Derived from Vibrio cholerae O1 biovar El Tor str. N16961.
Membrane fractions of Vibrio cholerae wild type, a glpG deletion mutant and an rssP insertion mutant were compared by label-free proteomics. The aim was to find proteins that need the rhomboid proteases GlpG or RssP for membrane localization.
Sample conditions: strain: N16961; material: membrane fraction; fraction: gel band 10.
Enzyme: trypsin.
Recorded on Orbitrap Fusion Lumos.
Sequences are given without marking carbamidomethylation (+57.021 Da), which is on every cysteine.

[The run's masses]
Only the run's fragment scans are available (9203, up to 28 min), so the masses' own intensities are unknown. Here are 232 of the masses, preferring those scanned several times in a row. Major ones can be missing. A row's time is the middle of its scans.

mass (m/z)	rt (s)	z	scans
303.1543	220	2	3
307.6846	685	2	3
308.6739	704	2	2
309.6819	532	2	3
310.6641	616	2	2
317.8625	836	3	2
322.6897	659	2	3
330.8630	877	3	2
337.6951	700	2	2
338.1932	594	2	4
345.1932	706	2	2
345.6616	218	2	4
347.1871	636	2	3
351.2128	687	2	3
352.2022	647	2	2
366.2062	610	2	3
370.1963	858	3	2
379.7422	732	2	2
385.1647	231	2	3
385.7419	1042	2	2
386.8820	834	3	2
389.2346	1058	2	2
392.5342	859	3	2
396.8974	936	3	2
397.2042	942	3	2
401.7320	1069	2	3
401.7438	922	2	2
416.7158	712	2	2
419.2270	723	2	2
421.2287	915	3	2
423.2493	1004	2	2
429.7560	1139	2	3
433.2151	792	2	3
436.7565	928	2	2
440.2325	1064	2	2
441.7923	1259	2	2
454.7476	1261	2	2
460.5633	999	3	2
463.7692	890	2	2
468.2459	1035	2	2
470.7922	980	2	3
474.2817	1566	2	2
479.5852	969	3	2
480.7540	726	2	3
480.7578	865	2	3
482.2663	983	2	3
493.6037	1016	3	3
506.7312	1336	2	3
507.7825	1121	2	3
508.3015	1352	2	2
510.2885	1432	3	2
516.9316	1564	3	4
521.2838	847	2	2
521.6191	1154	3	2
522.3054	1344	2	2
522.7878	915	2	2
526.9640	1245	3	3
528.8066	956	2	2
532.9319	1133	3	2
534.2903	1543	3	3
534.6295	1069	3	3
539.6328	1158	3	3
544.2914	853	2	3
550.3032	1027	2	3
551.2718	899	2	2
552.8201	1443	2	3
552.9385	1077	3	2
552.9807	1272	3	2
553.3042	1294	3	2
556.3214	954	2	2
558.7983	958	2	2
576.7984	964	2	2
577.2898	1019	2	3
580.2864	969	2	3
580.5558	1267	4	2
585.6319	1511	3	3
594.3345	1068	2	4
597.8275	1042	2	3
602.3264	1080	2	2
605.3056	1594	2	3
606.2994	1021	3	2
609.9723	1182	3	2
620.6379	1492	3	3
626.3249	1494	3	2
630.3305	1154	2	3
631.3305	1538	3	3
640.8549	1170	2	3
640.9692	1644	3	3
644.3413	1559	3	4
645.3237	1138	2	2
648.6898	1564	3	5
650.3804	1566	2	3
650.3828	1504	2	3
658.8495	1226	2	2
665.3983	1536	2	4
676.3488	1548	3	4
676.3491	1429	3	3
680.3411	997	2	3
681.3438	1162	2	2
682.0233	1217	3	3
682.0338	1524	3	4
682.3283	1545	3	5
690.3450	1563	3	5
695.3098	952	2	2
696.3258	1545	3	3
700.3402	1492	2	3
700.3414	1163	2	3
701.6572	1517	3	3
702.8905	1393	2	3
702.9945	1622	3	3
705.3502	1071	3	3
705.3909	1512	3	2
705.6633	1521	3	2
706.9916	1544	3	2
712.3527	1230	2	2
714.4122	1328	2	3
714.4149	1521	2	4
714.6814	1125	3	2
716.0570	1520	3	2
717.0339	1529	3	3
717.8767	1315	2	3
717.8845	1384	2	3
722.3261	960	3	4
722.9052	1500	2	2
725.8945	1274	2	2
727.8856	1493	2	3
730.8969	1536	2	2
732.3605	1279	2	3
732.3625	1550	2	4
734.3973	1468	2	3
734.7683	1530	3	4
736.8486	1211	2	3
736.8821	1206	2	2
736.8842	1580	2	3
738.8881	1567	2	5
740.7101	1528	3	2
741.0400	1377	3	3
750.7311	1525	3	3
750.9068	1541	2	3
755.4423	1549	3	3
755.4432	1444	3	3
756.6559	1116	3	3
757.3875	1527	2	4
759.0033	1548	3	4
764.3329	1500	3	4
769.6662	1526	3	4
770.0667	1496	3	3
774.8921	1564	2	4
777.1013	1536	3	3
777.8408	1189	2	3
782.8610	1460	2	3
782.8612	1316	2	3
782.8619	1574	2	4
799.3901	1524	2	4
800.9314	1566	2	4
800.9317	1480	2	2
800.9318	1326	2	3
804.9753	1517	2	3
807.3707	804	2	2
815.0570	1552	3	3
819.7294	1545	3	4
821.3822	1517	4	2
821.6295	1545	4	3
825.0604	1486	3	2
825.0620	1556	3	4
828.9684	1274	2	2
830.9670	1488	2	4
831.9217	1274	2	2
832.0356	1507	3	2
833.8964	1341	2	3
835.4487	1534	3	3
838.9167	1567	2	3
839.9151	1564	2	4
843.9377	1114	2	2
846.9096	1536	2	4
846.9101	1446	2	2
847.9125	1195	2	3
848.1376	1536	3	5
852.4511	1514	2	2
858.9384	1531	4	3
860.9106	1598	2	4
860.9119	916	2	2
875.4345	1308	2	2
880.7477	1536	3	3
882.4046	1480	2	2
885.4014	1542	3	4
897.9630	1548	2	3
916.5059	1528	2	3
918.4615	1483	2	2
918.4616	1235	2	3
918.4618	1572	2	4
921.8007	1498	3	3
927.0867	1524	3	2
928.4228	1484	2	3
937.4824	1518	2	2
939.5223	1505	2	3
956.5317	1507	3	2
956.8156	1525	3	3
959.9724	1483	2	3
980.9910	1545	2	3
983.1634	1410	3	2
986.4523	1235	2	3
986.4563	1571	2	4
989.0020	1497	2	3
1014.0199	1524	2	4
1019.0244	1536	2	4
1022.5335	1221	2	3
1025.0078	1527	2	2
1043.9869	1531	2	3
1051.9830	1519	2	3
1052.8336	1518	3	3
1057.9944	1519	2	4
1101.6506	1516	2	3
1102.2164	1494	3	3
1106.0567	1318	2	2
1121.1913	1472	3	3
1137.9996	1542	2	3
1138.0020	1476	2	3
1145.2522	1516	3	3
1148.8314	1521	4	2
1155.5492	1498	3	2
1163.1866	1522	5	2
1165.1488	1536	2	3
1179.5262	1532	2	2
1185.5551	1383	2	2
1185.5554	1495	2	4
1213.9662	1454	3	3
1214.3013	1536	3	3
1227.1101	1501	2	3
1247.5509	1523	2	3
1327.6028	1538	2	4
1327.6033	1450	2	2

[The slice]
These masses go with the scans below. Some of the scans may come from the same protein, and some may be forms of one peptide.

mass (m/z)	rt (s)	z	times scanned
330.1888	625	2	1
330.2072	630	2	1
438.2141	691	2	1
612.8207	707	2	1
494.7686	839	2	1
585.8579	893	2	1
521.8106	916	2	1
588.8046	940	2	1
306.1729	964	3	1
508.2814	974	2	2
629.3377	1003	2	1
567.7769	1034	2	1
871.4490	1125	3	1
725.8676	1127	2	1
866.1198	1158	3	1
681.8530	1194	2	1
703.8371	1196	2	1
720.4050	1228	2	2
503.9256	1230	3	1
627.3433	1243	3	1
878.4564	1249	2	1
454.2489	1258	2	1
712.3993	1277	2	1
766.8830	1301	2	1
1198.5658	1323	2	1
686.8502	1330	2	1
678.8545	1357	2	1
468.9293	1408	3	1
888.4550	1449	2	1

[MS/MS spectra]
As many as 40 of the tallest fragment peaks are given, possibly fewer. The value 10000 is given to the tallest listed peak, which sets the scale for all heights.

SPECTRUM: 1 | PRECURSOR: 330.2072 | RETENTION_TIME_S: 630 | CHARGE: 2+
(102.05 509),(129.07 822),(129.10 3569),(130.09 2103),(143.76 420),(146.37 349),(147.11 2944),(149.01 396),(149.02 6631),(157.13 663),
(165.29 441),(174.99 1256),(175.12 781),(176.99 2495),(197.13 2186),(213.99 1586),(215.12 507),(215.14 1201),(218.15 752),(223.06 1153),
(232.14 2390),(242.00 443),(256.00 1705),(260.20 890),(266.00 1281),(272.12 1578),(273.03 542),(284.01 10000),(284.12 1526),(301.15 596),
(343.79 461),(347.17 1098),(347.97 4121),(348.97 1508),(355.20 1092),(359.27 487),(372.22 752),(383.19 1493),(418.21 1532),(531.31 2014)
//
Peak labels: no assignments
Rank 1: none found

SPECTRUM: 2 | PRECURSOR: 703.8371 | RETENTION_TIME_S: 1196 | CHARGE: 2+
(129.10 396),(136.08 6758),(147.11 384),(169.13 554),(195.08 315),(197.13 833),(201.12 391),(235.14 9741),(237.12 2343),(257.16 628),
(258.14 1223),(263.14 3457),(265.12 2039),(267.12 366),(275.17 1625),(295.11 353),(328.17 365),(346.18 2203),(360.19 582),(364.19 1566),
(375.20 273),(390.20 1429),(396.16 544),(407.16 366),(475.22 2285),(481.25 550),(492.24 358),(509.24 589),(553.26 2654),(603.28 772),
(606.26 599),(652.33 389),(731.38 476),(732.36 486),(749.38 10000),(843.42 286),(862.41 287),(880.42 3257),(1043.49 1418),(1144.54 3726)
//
Peak labels: 129.10 = y1-H2O+; 136.08 = imm. Y; 147.11 = y1+; 169.13 = internal PV-CO; 197.13 = internal PV; 201.12 = internal VT; 235.14 = a2+; 237.12 = internal TY-CO; 257.16 = y2-H2O+; 258.14 = y2-NH3+; 263.14 = b2+; 265.12 = internal TY; 267.12 = internal YM-CO; 275.17 = y2+; 295.11 = internal YM; 328.17 = internal MPV; 346.18 = b3-H2O+; 360.19 = internal PVY; 364.19 = b3+; 375.20 = y6++; 390.20 = y3+; 396.16 = internal TYM; 407.16 = internal YDQ; 475.22 = internal PVYD; 509.24 = b4-H2O+; 553.26 = y4+; 603.28 = internal PVYDQ; 652.33 = y5+; 731.38 = y6-H2O+; 732.36 = y6-NH3+; 749.38 = y6+; 862.41 = y7-H2O+; 880.42 = y7+; 1043.49 = y8+; 1144.54 = y9+
Rank 1: YVTYMPVYDQK, near certain

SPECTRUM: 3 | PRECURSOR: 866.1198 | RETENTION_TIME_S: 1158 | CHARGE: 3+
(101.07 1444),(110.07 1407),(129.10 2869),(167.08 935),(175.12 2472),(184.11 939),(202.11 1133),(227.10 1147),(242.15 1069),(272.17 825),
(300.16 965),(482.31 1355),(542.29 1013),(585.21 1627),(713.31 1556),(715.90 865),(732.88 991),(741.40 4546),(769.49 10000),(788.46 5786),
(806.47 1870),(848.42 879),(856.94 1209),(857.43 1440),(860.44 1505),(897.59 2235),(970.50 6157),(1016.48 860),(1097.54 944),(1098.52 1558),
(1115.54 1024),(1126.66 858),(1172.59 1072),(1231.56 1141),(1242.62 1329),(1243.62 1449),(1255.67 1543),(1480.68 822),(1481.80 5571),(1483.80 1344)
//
Peak labels: 101.07 = a1+; 175.12 = y1+; 227.10 = internal PE; 300.16 = internal DAL; 585.21 = internal PEEND; 713.31 = internal PEENDK; 732.88 = y13-NH3++; 741.40 = y13++; 769.49 = y7+; 860.44 = precursor-NH3+++; 897.59 = y8+; 1016.48 = b10+; 1097.54 = b11-H2O+; 1098.52 = b11-NH3+; 1115.54 = b11+; 1126.66 = y10+; 1481.80 = y13+
Rank 1: QMQSGGKDALVPEENDKPTVIALR, very likely

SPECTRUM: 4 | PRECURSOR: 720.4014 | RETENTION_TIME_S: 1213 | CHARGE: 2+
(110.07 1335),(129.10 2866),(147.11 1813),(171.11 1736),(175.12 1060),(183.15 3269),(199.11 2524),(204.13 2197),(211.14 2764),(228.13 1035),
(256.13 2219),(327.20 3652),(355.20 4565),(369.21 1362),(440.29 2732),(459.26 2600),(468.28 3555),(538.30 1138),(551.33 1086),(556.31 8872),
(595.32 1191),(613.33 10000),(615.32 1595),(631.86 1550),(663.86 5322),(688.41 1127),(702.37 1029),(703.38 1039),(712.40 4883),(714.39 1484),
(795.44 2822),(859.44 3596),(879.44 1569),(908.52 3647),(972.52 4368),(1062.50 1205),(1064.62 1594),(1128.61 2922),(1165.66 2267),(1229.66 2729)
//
Peak labels: 129.10 = y1-H2O+; 147.11 = y1+; 171.11 = internal PT-CO; 183.15 = a2+; 199.11 = internal PT; 204.13 = y2+; 211.14 = b2+; 256.13 = internal PTG; 355.20 = internal PTGV; 369.21 = b4+; 440.29 = a5+; 459.26 = y5+; 468.28 = b5+; 538.30 = y6-H2O+; 556.31 = y6+; 595.32 = y7-H2O+; 613.33 = y7+; 631.86 = y14-CH4SO++; 663.86 = y14++; 688.41 = precursor-CH4SO++; 712.40 = y8+; 795.44 = y9-CH4SO+; 859.44 = y9+; 908.52 = y10-CH4SO+; 972.52 = y10+; 1128.61 = y12+; 1165.66 = y13-CH4SO+; 1229.66 = y13+
Rank 1: IPTGVLM[+15.9949]VGPPGTGK, near certain

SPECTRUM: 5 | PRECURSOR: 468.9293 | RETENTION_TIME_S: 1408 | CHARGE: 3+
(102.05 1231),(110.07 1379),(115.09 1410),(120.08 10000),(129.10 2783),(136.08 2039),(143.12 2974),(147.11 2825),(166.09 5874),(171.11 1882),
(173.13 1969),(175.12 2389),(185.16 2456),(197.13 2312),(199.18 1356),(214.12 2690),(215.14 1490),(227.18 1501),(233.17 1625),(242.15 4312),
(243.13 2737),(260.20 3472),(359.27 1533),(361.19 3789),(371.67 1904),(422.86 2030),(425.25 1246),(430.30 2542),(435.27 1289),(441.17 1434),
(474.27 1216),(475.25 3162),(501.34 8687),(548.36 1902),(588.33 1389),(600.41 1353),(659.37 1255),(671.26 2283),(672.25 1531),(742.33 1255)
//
Peak labels: 102.05 = imm. E; 120.08 = imm. F; 129.10 = y1-H2O+; 147.11 = y1+; 214.12 = b2+; 242.15 = internal VAA; 260.20 = y2+; 359.27 = y3+; 361.19 = b3+; 430.30 = y4+; 474.27 = b4+; 501.34 = y5+; 600.41 = y6+
Rank 1: VNFIEDSVAAVIK, near certain

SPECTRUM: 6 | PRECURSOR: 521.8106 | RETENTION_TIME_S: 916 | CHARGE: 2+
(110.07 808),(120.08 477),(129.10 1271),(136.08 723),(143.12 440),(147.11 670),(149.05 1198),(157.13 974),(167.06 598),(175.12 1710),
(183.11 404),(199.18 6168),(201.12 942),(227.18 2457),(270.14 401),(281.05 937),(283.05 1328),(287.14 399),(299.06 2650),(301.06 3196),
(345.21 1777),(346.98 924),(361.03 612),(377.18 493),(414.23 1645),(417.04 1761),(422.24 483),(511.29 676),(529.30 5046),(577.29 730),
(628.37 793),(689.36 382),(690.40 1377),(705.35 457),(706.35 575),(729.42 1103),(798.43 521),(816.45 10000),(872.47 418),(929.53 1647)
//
Peak labels: 129.10 = y1-H2O+; 147.11 = y1+; 183.11 = internal LS-H2O; 199.18 = a2+; 201.12 = internal LS; 227.18 = b2+; 345.21 = y3+; 414.23 = y4-H2O+; 511.29 = y5-H2O+; 529.30 = y5+; 628.37 = y6+; 729.42 = y7+; 798.43 = y8-H2O+; 816.45 = y8+; 929.53 = y9+
Rank 1: ILSTVPSPTK, near certain

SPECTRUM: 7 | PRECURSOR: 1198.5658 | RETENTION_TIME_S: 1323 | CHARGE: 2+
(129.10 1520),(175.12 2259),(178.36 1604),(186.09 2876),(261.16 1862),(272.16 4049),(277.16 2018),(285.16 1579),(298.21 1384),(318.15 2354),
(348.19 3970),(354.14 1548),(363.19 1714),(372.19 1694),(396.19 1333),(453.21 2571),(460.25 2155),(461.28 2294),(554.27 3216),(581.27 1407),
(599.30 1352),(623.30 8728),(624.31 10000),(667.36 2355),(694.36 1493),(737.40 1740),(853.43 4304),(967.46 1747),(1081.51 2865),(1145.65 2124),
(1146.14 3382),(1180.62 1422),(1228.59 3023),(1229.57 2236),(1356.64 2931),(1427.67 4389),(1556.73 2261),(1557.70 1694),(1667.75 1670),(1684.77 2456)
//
Peak labels: 175.12 = y1+; 285.16 = internal VGQ; 396.19 = b4-H2O+; 453.21 = b5-H2O+; 554.27 = y4+; 581.27 = b6-H2O+; 667.36 = y5+; 694.36 = b7-H2O+; 853.43 = y7+; 967.46 = y8+; 1081.51 = y9+; 1228.59 = y10+; 1356.64 = y11+; 1427.67 = y12+; 1556.73 = y13+; 1667.75 = y14-NH3+; 1684.77 = y14+
Rank 1: EVGQGQIQEAQFNNGEITFMR, near certain

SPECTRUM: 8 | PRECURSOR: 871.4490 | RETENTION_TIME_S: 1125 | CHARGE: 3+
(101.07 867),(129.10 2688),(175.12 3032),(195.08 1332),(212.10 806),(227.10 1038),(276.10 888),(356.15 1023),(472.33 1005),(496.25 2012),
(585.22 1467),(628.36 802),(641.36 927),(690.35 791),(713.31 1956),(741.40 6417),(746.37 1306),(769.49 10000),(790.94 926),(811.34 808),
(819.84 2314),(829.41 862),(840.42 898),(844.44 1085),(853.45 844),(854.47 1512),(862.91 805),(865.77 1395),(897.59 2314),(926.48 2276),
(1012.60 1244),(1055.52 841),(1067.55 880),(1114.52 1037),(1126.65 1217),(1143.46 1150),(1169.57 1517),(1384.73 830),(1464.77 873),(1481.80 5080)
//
Compared with scan 3, the neutral mass is about 15.99 Da heavier. Recurring here: scan 3's y1+, y7+, y8+, y10+, y13+ and y13++.
Peak labels: 101.07 = a1+; 175.12 = y1+; 212.10 = b2-CH4SO+; 227.10 = internal PE; 276.10 = b2+; 356.15 = internal PEE; 472.33 = y4+; 585.22 = internal PEEND; 628.36 = y11++; 713.31 = internal PEENDK; 741.40 = y13++; 769.49 = y7+; 790.94 = y14++; 865.77 = precursor-NH3+++; 897.59 = y8+; 1067.55 = b11-CH4SO+; 1114.52 = b11-NH3+; 1126.65 = y10+; 1384.73 = y12+; 1464.77 = y13-NH3+; 1481.80 = y13+
Rank 1: QM[+15.9949]QSGGKDALVPEENDKPTVIALR, very likely

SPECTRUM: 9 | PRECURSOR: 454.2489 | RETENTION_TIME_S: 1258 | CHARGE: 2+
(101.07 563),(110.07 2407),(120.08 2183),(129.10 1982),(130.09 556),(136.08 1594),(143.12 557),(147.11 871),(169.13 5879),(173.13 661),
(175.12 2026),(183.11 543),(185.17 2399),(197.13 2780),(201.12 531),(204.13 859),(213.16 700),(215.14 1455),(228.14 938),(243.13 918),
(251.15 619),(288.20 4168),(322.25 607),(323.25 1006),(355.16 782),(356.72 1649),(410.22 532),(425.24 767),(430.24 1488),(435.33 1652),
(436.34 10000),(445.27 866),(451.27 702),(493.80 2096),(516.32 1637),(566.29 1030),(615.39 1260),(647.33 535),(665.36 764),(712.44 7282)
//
Peak labels: 136.08 = imm. Y; 175.12 = y1+; 215.14 = a2+; 243.13 = b2+; 288.20 = y2+; 451.27 = y3+; 566.29 = y4+; 665.36 = y5+
Rank 1: ELVDYLR, near certain

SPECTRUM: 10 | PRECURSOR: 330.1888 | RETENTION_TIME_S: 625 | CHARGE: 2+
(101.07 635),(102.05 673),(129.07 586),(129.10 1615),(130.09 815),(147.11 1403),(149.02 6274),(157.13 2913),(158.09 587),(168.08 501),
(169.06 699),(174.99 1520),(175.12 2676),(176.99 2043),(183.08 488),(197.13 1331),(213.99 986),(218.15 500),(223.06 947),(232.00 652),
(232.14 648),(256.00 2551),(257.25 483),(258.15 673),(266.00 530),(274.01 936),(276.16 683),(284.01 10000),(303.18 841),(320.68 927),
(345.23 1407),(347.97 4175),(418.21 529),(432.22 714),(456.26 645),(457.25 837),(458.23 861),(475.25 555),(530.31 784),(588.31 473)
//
Peak labels: 102.05 = imm. E; 129.10 = y1-H2O+; 130.09 = y1-NH3+; 147.11 = y1+; 157.13 = a2+; 218.15 = y2+; 457.25 = y5-H2O+; 458.23 = y5-NH3+; 475.25 = y5+
Rank 1: AIAGEAK, very likely

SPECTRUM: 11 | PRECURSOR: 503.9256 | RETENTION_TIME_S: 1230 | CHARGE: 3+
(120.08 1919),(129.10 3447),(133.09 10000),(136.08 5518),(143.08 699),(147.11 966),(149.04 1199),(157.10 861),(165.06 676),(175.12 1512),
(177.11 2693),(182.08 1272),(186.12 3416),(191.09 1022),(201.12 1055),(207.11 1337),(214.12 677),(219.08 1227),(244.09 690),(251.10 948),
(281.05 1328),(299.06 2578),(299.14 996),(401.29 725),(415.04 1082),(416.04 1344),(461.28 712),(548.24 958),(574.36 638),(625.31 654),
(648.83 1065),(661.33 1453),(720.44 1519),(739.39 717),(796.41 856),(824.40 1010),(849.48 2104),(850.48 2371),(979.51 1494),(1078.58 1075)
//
Peak labels: 120.08 = imm. F; 129.10 = y1-H2O+; 147.11 = y1+; 186.12 = a2+; 214.12 = b2+; 461.28 = y4+; 574.36 = y5+; 648.83 = y11++; 850.48 = y7+; 979.51 = y8+; 1078.58 = y9+
Rank 1: NVSMVEFELAKDK, near certain

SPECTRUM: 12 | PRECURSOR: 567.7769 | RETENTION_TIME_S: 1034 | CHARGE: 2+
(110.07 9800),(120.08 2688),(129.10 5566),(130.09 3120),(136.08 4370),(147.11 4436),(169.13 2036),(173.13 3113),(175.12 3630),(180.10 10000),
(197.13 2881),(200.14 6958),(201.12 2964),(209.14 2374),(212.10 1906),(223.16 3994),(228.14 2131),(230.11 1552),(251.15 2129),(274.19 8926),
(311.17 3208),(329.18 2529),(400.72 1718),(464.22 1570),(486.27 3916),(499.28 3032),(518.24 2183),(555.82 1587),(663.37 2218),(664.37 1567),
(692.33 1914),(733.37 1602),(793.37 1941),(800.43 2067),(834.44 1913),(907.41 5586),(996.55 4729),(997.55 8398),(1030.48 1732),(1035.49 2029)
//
Peak labels: 129.10 = y1-H2O+; 130.09 = y1-NH3+; 147.11 = y1+; 200.14 = a2+; 228.14 = b2+; 464.22 = y4+; 692.33 = y6+; 793.37 = y7+; 907.41 = y8+
Rank 1: NLNTLDGEMK, near certain

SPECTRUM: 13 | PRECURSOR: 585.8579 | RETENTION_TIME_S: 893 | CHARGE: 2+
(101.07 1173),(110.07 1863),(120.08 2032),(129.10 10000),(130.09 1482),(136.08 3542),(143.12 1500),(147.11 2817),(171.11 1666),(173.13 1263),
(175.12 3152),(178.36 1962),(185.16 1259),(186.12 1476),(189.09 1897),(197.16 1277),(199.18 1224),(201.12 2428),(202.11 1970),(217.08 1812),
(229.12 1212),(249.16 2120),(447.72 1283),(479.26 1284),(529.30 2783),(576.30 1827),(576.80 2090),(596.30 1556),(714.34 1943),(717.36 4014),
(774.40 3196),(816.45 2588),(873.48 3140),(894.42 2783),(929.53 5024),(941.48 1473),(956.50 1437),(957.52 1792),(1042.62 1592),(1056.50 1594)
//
Compared with scan 6, this peptide measures about 128.09 Da heavier. Shared peaks include scan 6's y1+, y5+, y8+ and y9+.
Peak labels: 129.10 = y1-H2O+; 130.09 = y1-NH3+; 147.11 = y1+; 529.30 = y5+; 816.45 = y8+; 929.53 = y9+; 1042.62 = y10+
Rank 1: KILSTVPSPTK, near certain

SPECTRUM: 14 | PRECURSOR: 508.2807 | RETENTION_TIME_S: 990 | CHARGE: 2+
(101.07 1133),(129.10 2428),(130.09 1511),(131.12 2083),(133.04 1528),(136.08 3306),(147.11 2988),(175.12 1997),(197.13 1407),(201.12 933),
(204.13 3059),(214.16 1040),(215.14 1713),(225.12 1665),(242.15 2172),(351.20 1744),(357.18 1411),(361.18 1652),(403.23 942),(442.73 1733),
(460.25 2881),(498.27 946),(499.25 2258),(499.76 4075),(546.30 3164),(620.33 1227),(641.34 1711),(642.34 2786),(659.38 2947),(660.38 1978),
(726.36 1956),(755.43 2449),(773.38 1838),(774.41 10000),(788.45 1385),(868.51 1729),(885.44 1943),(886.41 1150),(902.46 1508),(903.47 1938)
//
Peak labels: 101.07 = imm. Q; 175.12 = y1+; 214.16 = a2+; 225.12 = b2-NH3+; 242.15 = b2+; 357.18 = b3+; 499.76 = precursor-NH3++; 546.30 = y5+; 659.38 = y6+; 774.41 = y7+; 885.44 = y8-NH3+
Rank 1: LQDLGNSLR, near certain

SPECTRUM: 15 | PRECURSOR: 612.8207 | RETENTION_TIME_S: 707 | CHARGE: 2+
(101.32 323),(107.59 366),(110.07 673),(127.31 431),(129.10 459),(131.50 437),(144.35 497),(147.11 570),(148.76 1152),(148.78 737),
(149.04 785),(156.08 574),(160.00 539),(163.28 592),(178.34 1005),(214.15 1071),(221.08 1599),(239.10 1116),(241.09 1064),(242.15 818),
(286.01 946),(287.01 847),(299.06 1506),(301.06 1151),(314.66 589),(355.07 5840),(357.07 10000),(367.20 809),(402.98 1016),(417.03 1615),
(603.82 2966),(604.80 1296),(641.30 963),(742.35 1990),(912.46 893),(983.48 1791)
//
Peak labels: 110.07 = imm. H; 129.10 = y1-H2O+; 147.11 = y1+; 214.15 = a2+; 242.15 = b2+; 367.20 = b4-NH3+; 603.82 = precursor-H2O++; 641.30 = y6+; 742.35 = y7+; 912.46 = y9+; 983.48 = y10+
Rank 1: QLAAVTHENGGK, very likely

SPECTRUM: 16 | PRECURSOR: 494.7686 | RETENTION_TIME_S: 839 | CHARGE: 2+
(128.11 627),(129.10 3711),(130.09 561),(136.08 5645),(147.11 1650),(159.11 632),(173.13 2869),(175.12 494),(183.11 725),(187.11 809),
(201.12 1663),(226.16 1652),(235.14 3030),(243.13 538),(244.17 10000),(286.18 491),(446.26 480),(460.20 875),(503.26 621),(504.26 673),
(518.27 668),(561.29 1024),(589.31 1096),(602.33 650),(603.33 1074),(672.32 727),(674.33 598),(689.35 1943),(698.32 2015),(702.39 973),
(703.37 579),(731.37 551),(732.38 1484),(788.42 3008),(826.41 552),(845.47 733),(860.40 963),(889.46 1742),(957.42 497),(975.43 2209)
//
Peak labels: 129.10 = y1-H2O+; 130.09 = y1-NH3+; 147.11 = y1+; 173.13 = a2+; 183.11 = b2-H2O+; 201.12 = b2+; 446.26 = y4+; 561.29 = y5+; 672.32 = y6-NH3+; 689.35 = y6+; 788.42 = y7+; 889.46 = y8+
Rank 1: VTVQDAVEK, near certain

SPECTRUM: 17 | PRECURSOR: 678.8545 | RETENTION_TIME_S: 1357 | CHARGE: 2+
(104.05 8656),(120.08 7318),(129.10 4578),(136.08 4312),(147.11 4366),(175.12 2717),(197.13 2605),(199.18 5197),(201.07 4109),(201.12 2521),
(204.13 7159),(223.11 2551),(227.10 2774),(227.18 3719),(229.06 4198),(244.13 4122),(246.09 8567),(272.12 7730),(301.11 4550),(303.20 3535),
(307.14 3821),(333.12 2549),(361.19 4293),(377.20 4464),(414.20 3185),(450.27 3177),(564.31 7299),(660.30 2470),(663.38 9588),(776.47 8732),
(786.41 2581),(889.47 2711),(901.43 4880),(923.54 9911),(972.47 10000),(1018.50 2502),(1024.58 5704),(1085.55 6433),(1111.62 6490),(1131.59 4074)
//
Peak labels: 104.05 = imm. M; 120.08 = imm. F; 129.10 = y1-H2O+; 147.11 = y1+; 204.13 = y2+; 229.06 = b2-NH3+; 246.09 = b2+; 303.20 = y3+; 333.12 = b3+; 361.19 = internal VNF; 450.27 = y4+; 564.31 = y5+; 663.38 = y6+; 776.47 = y7+; 923.54 = y8+; 1024.58 = y9+; 1111.62 = y10+
Rank 1: MNSTFIVNFVGK, near certain
Further peaks fit a co-eluting peptide: DGVIADFYVTEK [z=2] - 272.12 = b3+; 377.20 = y3+; 786.41 = y6+; 901.43 = y7+; 972.47 = y8+; 1085.55 = y9+

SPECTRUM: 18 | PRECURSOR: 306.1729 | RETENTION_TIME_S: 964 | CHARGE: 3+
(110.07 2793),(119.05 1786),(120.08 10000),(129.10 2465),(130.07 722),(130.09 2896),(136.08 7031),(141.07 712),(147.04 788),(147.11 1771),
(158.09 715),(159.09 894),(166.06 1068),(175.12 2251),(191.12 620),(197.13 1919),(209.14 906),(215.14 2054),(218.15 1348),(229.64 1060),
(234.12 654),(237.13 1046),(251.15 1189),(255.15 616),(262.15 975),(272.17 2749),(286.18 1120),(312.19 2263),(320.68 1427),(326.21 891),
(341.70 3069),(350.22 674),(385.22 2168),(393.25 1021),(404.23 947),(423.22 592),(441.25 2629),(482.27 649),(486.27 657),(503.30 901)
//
Peak labels: 110.07 = imm. H; 129.10 = y1-H2O+; 130.09 = y1-NH3+; 136.08 = imm. Y; 147.11 = y1+; 159.09 = imm. W; 218.15 = y2+; 320.68 = y5++; 350.22 = internal IHV; 404.23 = y3+; 486.27 = y4-NH3+; 503.30 = y4+
Rank 1: YIHVWAK, near certain

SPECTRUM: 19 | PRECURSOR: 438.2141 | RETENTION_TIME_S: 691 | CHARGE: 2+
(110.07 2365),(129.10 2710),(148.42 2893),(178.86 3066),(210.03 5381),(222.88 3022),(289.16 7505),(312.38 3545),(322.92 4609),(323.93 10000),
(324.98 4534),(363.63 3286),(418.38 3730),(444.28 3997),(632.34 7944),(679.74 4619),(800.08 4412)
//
Peak labels: 289.16 = y2+; 632.34 = y5+
Rank 1: DQETLNR, toss-up

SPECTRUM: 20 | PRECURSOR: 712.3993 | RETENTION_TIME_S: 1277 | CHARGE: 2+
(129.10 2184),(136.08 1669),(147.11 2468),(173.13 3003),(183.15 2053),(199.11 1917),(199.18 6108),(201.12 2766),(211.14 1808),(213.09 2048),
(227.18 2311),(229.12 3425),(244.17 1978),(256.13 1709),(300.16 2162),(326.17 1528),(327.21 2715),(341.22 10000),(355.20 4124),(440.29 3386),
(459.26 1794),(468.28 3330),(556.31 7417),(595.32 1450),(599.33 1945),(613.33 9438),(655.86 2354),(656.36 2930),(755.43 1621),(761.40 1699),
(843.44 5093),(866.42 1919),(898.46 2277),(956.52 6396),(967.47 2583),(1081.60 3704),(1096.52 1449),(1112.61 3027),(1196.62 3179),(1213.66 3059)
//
Against scan 4, the neutral mass is about 16.00 Da lighter. Shared peaks include scan 4's b2+, b5+, y1+, y5+, y6+ and y7+. Shifted by that mass, divided by the ion's charge: that scan's y9+ to 843.44, y10+ to 956.52, y12+ to 1112.61, y13+ to 1213.66, y14++ to 655.86.
Peak labels: 129.10 = y1-H2O+; 147.11 = y1+; 183.15 = a2+; 199.11 = internal PT; 211.14 = b2+; 256.13 = internal PTG; 355.20 = internal PTGV; 440.29 = a5+; 459.26 = y5+; 468.28 = b5+; 556.31 = y6+; 595.32 = y7-H2O+; 599.33 = internal PTGVLM; 613.33 = y7+; 655.86 = y14++; 656.36 = y14++ 13C; 843.44 = y9+; 956.52 = y10+; 1112.61 = y12+; 1213.66 = y13+
Rank 1: IPTGVLMVGPPGTGK, near certain

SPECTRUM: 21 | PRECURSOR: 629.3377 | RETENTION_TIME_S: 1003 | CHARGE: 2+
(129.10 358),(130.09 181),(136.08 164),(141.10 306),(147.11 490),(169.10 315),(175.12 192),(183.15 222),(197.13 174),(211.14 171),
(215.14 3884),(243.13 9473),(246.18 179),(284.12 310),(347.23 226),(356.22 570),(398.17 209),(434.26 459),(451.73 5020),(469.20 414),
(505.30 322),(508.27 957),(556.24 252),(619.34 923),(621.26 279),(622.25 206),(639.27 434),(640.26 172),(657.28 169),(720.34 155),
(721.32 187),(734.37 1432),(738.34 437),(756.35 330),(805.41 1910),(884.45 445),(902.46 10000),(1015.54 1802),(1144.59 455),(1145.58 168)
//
Peak labels: 129.10 = y1-H2O+; 130.09 = y1-NH3+; 141.10 = internal PA-CO; 147.11 = y1+; 169.10 = internal PA; 183.15 = internal LP-CO; 211.14 = internal LP; 215.14 = a2+; 243.13 = b2+; 246.18 = y2+; 284.12 = internal PAD; 347.23 = y3+; 356.22 = b3+; 398.17 = internal PADN; 434.26 = y4+; 451.73 = y9++; 469.20 = internal PADNA; 505.30 = y5+; 508.27 = y10++; 556.24 = internal PADNAS; 619.34 = y6+; 734.37 = y7+; 805.41 = y8+; 884.45 = y9-H2O+; 902.46 = y9+; 1015.54 = y10+; 1144.59 = y11+
Rank 1: IELPADNASTVK, toss-up or IEIPADNASTVK, toss-up
The I/L forms fit the peaks equally well.

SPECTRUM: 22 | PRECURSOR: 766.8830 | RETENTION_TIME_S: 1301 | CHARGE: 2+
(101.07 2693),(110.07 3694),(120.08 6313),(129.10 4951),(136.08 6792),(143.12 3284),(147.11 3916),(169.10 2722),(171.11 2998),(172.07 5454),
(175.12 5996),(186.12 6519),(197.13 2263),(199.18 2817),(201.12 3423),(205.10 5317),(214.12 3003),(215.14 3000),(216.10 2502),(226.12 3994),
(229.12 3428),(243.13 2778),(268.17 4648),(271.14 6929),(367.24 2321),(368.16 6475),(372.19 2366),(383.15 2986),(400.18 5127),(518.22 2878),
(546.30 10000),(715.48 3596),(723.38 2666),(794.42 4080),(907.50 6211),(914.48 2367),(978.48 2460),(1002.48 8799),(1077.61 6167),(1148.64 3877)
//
Peak labels: 101.07 = imm. Q; 120.08 = imm. F; 129.10 = y1-H2O+; 147.11 = y1+; 186.12 = a2+; 214.12 = b2+; 1002.48 = y9+
Rank 1: NVFGLPQSDDLAEK, toss-up

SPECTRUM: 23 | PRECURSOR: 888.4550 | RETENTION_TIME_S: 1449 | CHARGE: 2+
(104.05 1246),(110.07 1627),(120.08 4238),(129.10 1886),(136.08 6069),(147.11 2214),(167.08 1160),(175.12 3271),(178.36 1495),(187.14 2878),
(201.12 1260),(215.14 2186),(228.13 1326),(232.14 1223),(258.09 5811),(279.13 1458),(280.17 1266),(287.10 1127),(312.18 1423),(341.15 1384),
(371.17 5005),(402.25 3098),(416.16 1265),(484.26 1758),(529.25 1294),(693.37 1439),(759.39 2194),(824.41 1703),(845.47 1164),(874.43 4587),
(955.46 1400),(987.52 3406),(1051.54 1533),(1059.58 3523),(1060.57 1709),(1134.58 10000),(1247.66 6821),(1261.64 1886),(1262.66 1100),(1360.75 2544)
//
Peak labels: 120.08 = imm. F; 175.12 = y1+; 228.13 = a3+; 232.14 = y2+; 258.09 = internal PC; 371.17 = internal PCI; 402.25 = y4+; 416.16 = b4+; 484.26 = internal PCII; 529.25 = b5+; 759.39 = y7+; 874.43 = y8+; 987.52 = y9+; 1134.58 = y10+; 1247.66 = y11+; 1360.75 = y12+
Rank 1: ASPCIIFIDEIDAVGR, near certain

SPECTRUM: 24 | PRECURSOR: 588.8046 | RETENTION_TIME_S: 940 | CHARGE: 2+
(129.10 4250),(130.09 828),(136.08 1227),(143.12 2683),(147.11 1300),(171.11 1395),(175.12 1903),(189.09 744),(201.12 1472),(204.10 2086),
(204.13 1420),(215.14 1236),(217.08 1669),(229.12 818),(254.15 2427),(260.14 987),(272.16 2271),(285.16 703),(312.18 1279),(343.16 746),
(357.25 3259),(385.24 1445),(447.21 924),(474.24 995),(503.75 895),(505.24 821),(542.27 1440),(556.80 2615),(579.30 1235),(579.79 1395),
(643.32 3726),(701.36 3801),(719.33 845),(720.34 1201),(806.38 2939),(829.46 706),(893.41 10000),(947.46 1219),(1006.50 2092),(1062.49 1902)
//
Peak labels: 136.08 = imm. Y; 143.12 = a2+; 171.11 = b2+; 175.12 = y1+; 201.12 = internal IS; 312.18 = y2+; 447.21 = y7++; 503.75 = y8++; 542.27 = y4+; 579.79 = precursor-H2O++; 643.32 = y5+; 806.38 = y6+; 893.41 = y7+; 1006.50 = y8+
Rank 1: GLISYTTEHR, near certain

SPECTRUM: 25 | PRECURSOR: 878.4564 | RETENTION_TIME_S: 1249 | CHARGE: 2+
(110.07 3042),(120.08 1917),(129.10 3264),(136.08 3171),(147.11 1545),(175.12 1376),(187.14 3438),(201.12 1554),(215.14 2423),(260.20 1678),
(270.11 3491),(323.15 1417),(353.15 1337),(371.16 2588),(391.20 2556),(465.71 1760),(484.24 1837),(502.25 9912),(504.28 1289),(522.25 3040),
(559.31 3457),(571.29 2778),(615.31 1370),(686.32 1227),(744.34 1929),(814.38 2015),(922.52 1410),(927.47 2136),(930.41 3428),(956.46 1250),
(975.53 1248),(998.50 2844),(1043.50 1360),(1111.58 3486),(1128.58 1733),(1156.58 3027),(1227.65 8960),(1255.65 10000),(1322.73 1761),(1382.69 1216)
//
Peak labels: 175.12 = y1+; 571.29 = y5+; 686.32 = y6+; 814.38 = y7+; 927.47 = y8+; 998.50 = y9+; 1111.58 = y10+
Rank 1: LIM[+15.9949]DGVLAIQDGQNPR, near certain

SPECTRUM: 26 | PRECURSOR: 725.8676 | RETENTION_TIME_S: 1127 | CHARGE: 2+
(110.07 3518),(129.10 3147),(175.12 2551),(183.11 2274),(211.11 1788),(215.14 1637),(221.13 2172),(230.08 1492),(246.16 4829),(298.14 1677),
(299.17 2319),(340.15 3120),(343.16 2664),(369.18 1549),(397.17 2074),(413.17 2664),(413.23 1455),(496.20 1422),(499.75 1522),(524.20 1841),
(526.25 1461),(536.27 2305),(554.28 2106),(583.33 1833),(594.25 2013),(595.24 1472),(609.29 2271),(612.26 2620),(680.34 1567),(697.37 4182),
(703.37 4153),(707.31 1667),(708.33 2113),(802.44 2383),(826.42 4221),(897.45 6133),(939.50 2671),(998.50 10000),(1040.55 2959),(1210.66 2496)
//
Peak labels: no assignments
Rank 1: unidentified

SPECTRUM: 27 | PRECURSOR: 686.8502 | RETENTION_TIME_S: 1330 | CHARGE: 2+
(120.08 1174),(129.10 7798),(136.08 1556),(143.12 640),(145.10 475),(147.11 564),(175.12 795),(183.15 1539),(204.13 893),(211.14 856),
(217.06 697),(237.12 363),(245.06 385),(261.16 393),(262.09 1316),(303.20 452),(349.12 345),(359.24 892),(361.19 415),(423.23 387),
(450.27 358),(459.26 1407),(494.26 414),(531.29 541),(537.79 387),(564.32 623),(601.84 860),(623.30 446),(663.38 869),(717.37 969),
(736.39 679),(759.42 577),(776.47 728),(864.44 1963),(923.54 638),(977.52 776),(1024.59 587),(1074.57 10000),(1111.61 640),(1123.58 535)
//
Relative to scan 17, the neutral mass is about 15.99 Da heavier. The peaks in common include that scan's y2+, y3+, y4+, y5+, y6+, y7+, y8+ and y9+. Moved by the same mass: scan 17's b2+ to 262.09, b3+ to 349.12.
Peak labels: 120.08 = imm. F; 129.10 = y1-H2O+; 147.11 = y1+; 204.13 = y2+; 245.06 = b2-NH3+; 262.09 = b2+; 303.20 = y3+; 349.12 = b3+; 361.19 = internal VNF; 450.27 = y4+; 564.32 = y5+; 663.38 = y6+; 776.47 = y7+; 923.54 = y8+; 1024.59 = y9+
Rank 1: M[+15.9949]NSTFIVNFVGK, near certain
Further peaks fit a co-eluting peptide: ATYTQTHM[+15.9949]DFIIEAFEK [z=3] - 423.23 = y3+; 494.26 = y4+; 623.30 = y5+; 736.39 = y6+

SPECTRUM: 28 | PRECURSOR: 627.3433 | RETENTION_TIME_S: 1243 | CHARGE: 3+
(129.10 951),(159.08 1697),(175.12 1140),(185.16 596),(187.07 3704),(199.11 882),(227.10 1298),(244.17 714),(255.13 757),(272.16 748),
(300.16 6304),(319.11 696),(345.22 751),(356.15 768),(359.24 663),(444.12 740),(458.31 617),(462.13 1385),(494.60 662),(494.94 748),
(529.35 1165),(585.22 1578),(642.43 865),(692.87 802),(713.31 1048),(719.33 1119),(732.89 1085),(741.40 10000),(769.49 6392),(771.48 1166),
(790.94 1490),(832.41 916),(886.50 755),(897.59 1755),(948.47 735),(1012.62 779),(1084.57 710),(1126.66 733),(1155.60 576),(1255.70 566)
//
Relative to scan 3, the neutral mass is about 716.33 Da lighter. Recurring here: scan 3's y1+, y7+, y8+, y10+ and y13++. Shifted by that mass: that scan's b10+ to 300.16 (b3+ here).
Peak labels: 159.08 = a2+; 175.12 = y1+; 187.07 = b2+; 199.11 = internal PT; 227.10 = internal PE; 272.16 = a3+; 300.16 = b3+; 356.15 = internal PEE; 359.24 = y3+; 585.22 = internal PEEND; 692.87 = y12++; 713.31 = internal PEENDK; 732.89 = y13-NH3++; 741.40 = y13++; 769.49 = y7+; 790.94 = y14++; 897.59 = y8+; 1012.62 = y9+; 1126.66 = y10+; 1255.70 = y11+
Rank 1: DALVPEENDKPTVIALR, near certain

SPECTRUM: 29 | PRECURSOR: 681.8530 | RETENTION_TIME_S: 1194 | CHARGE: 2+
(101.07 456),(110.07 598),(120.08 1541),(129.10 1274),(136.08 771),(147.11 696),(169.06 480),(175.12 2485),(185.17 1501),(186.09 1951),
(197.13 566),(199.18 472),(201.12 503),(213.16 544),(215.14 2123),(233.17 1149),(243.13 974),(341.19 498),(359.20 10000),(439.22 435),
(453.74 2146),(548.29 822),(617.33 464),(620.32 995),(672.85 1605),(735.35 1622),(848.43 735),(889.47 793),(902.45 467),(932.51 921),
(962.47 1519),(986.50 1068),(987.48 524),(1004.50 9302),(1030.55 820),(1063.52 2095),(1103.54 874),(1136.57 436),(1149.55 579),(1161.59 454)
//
Peak labels: 136.08 = imm. Y; 175.12 = y1+; 185.17 = internal LV-CO; 213.16 = internal LV; 215.14 = a2+; 243.13 = b2+; 341.19 = y3-H2O+; 359.20 = y3+; 439.22 = b4-H2O+; 453.74 = y7++; 548.29 = internal DYLR; 617.33 = y10++; 672.85 = precursor-H2O++; 889.47 = b7+; 986.50 = b8-H2O+; 987.48 = b8-NH3+; 1004.50 = b8+; 1103.54 = y9-NH3+
Rank 1: ELVDYLRDPSR, near certain
Further peaks fit a co-eluting peptide: ANITNLDACITR [z=2] - 186.09 = b2+; 620.32 = y5+; 735.35 = y6+; 848.43 = y7+; 962.47 = y8+; 1063.52 = y9+

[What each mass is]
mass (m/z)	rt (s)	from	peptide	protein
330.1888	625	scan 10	AIAGEAK	ftsH
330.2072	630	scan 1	unlabelled	-
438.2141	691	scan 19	DQETLNR (only a guess)	Chemotaxis protein PomA (Q9KTL0), if the peptide is right
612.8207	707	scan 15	QLAAVTHENGGK	Glycine cleavage system transcriptional repressor (Q9KSK7)
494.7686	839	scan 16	VTVQDAVEK	rpoZ
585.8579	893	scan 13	KILSTVPSPTK	Deoxycytidylate deaminase-related protein (Q9KVH1)
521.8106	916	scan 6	ILSTVPSPTK	Deoxycytidylate deaminase-related protein (Q9KVH1)
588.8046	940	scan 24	GLISYTTEHR	FixG-related protein (Q9KVV3)
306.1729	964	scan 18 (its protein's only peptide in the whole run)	YIHVWAK	cmoM (rests on one peptide)
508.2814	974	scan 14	LQDLGNSLR	Deoxycytidylate deaminase-related protein (Q9KVH1)
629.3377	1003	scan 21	IELPADNASTVK (I or L uncertain)	Glycine cleavage system transcriptional repressor (Q9KSK7)
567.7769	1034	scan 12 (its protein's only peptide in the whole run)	NLNTLDGEMK	Thioredoxin domain-containing protein (Q9KTC5) (rests on one peptide)
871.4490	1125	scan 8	QM[+15.9949]QSGGKDALVPEENDKPTVIALR	rpoZ
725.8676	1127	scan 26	unlabelled	-
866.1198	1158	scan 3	QMQSGGKDALVPEENDKPTVIALR	rpoZ
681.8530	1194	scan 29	ELVDYLRDPSR	ftsH
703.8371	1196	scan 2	YVTYMPVYDQK	ftsH
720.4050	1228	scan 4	IPTGVLM[+15.9949]VGPPGTGK	ftsH
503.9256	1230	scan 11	NVSMVEFELAKDK	ftsH
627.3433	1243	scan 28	DALVPEENDKPTVIALR	rpoZ
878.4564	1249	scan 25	LIM[+15.9949]DGVLAIQDGQNPR	Chemotaxis protein PomA (Q9KTL0)
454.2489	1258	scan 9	ELVDYLR	ftsH
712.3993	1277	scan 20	IPTGVLMVGPPGTGK	ftsH
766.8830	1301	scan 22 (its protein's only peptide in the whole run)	NVFGLPQSDDLAEK (uncertain)	Iron-containing alcohol dehydrogenase (Q9KLP1), if the peptide is right (rests on one peptide)
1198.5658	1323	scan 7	EVGQGQIQEAQFNNGEITFMR	ftsH
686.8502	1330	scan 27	M[+15.9949]NSTFIVNFVGK	Glycine cleavage system transcriptional repressor (Q9KSK7)
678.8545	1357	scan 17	MNSTFIVNFVGK	Glycine cleavage system transcriptional repressor (Q9KSK7)
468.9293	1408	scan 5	VNFIEDSVAAVIK	Glycine cleavage system transcriptional repressor (Q9KSK7)
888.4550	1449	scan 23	ASPCIIFIDEIDAVGR	ftsH

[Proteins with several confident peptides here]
- Scans 2, 4, 7, 9, 10, 11, 20, 23 and 29: 8 peptides of ATP-dependent zinc metalloprotease FtsH (ftsH, Q9KU86). These scans cover residues 43-63, 70-80, 170-180, 188-202, 208-214, 247-262 and 383-395 of its 651 residues.
- Scans 3, 8, 16 and 28: 3 peptides of DNA-directed RNA polymerase subunit omega (rpoZ, Q9KNM3). These scans cover residues 4-12 and 29-52 of its 90 residues.
- Scans 5, 15, 17, 21 and 27: 4 peptides of Glycine cleavage system transcriptional repressor (VC_1249, Q9KSK7). These scans cover residues 1-12, 20-31 and 37-61 of its 170 residues.
- Scans 6, 13 and 14: 3 peptides of Deoxycytidylate deaminase-related protein (VC_0175, Q9KVH1). These scans cover residues 11-21 and 101-109 of its 532 residues.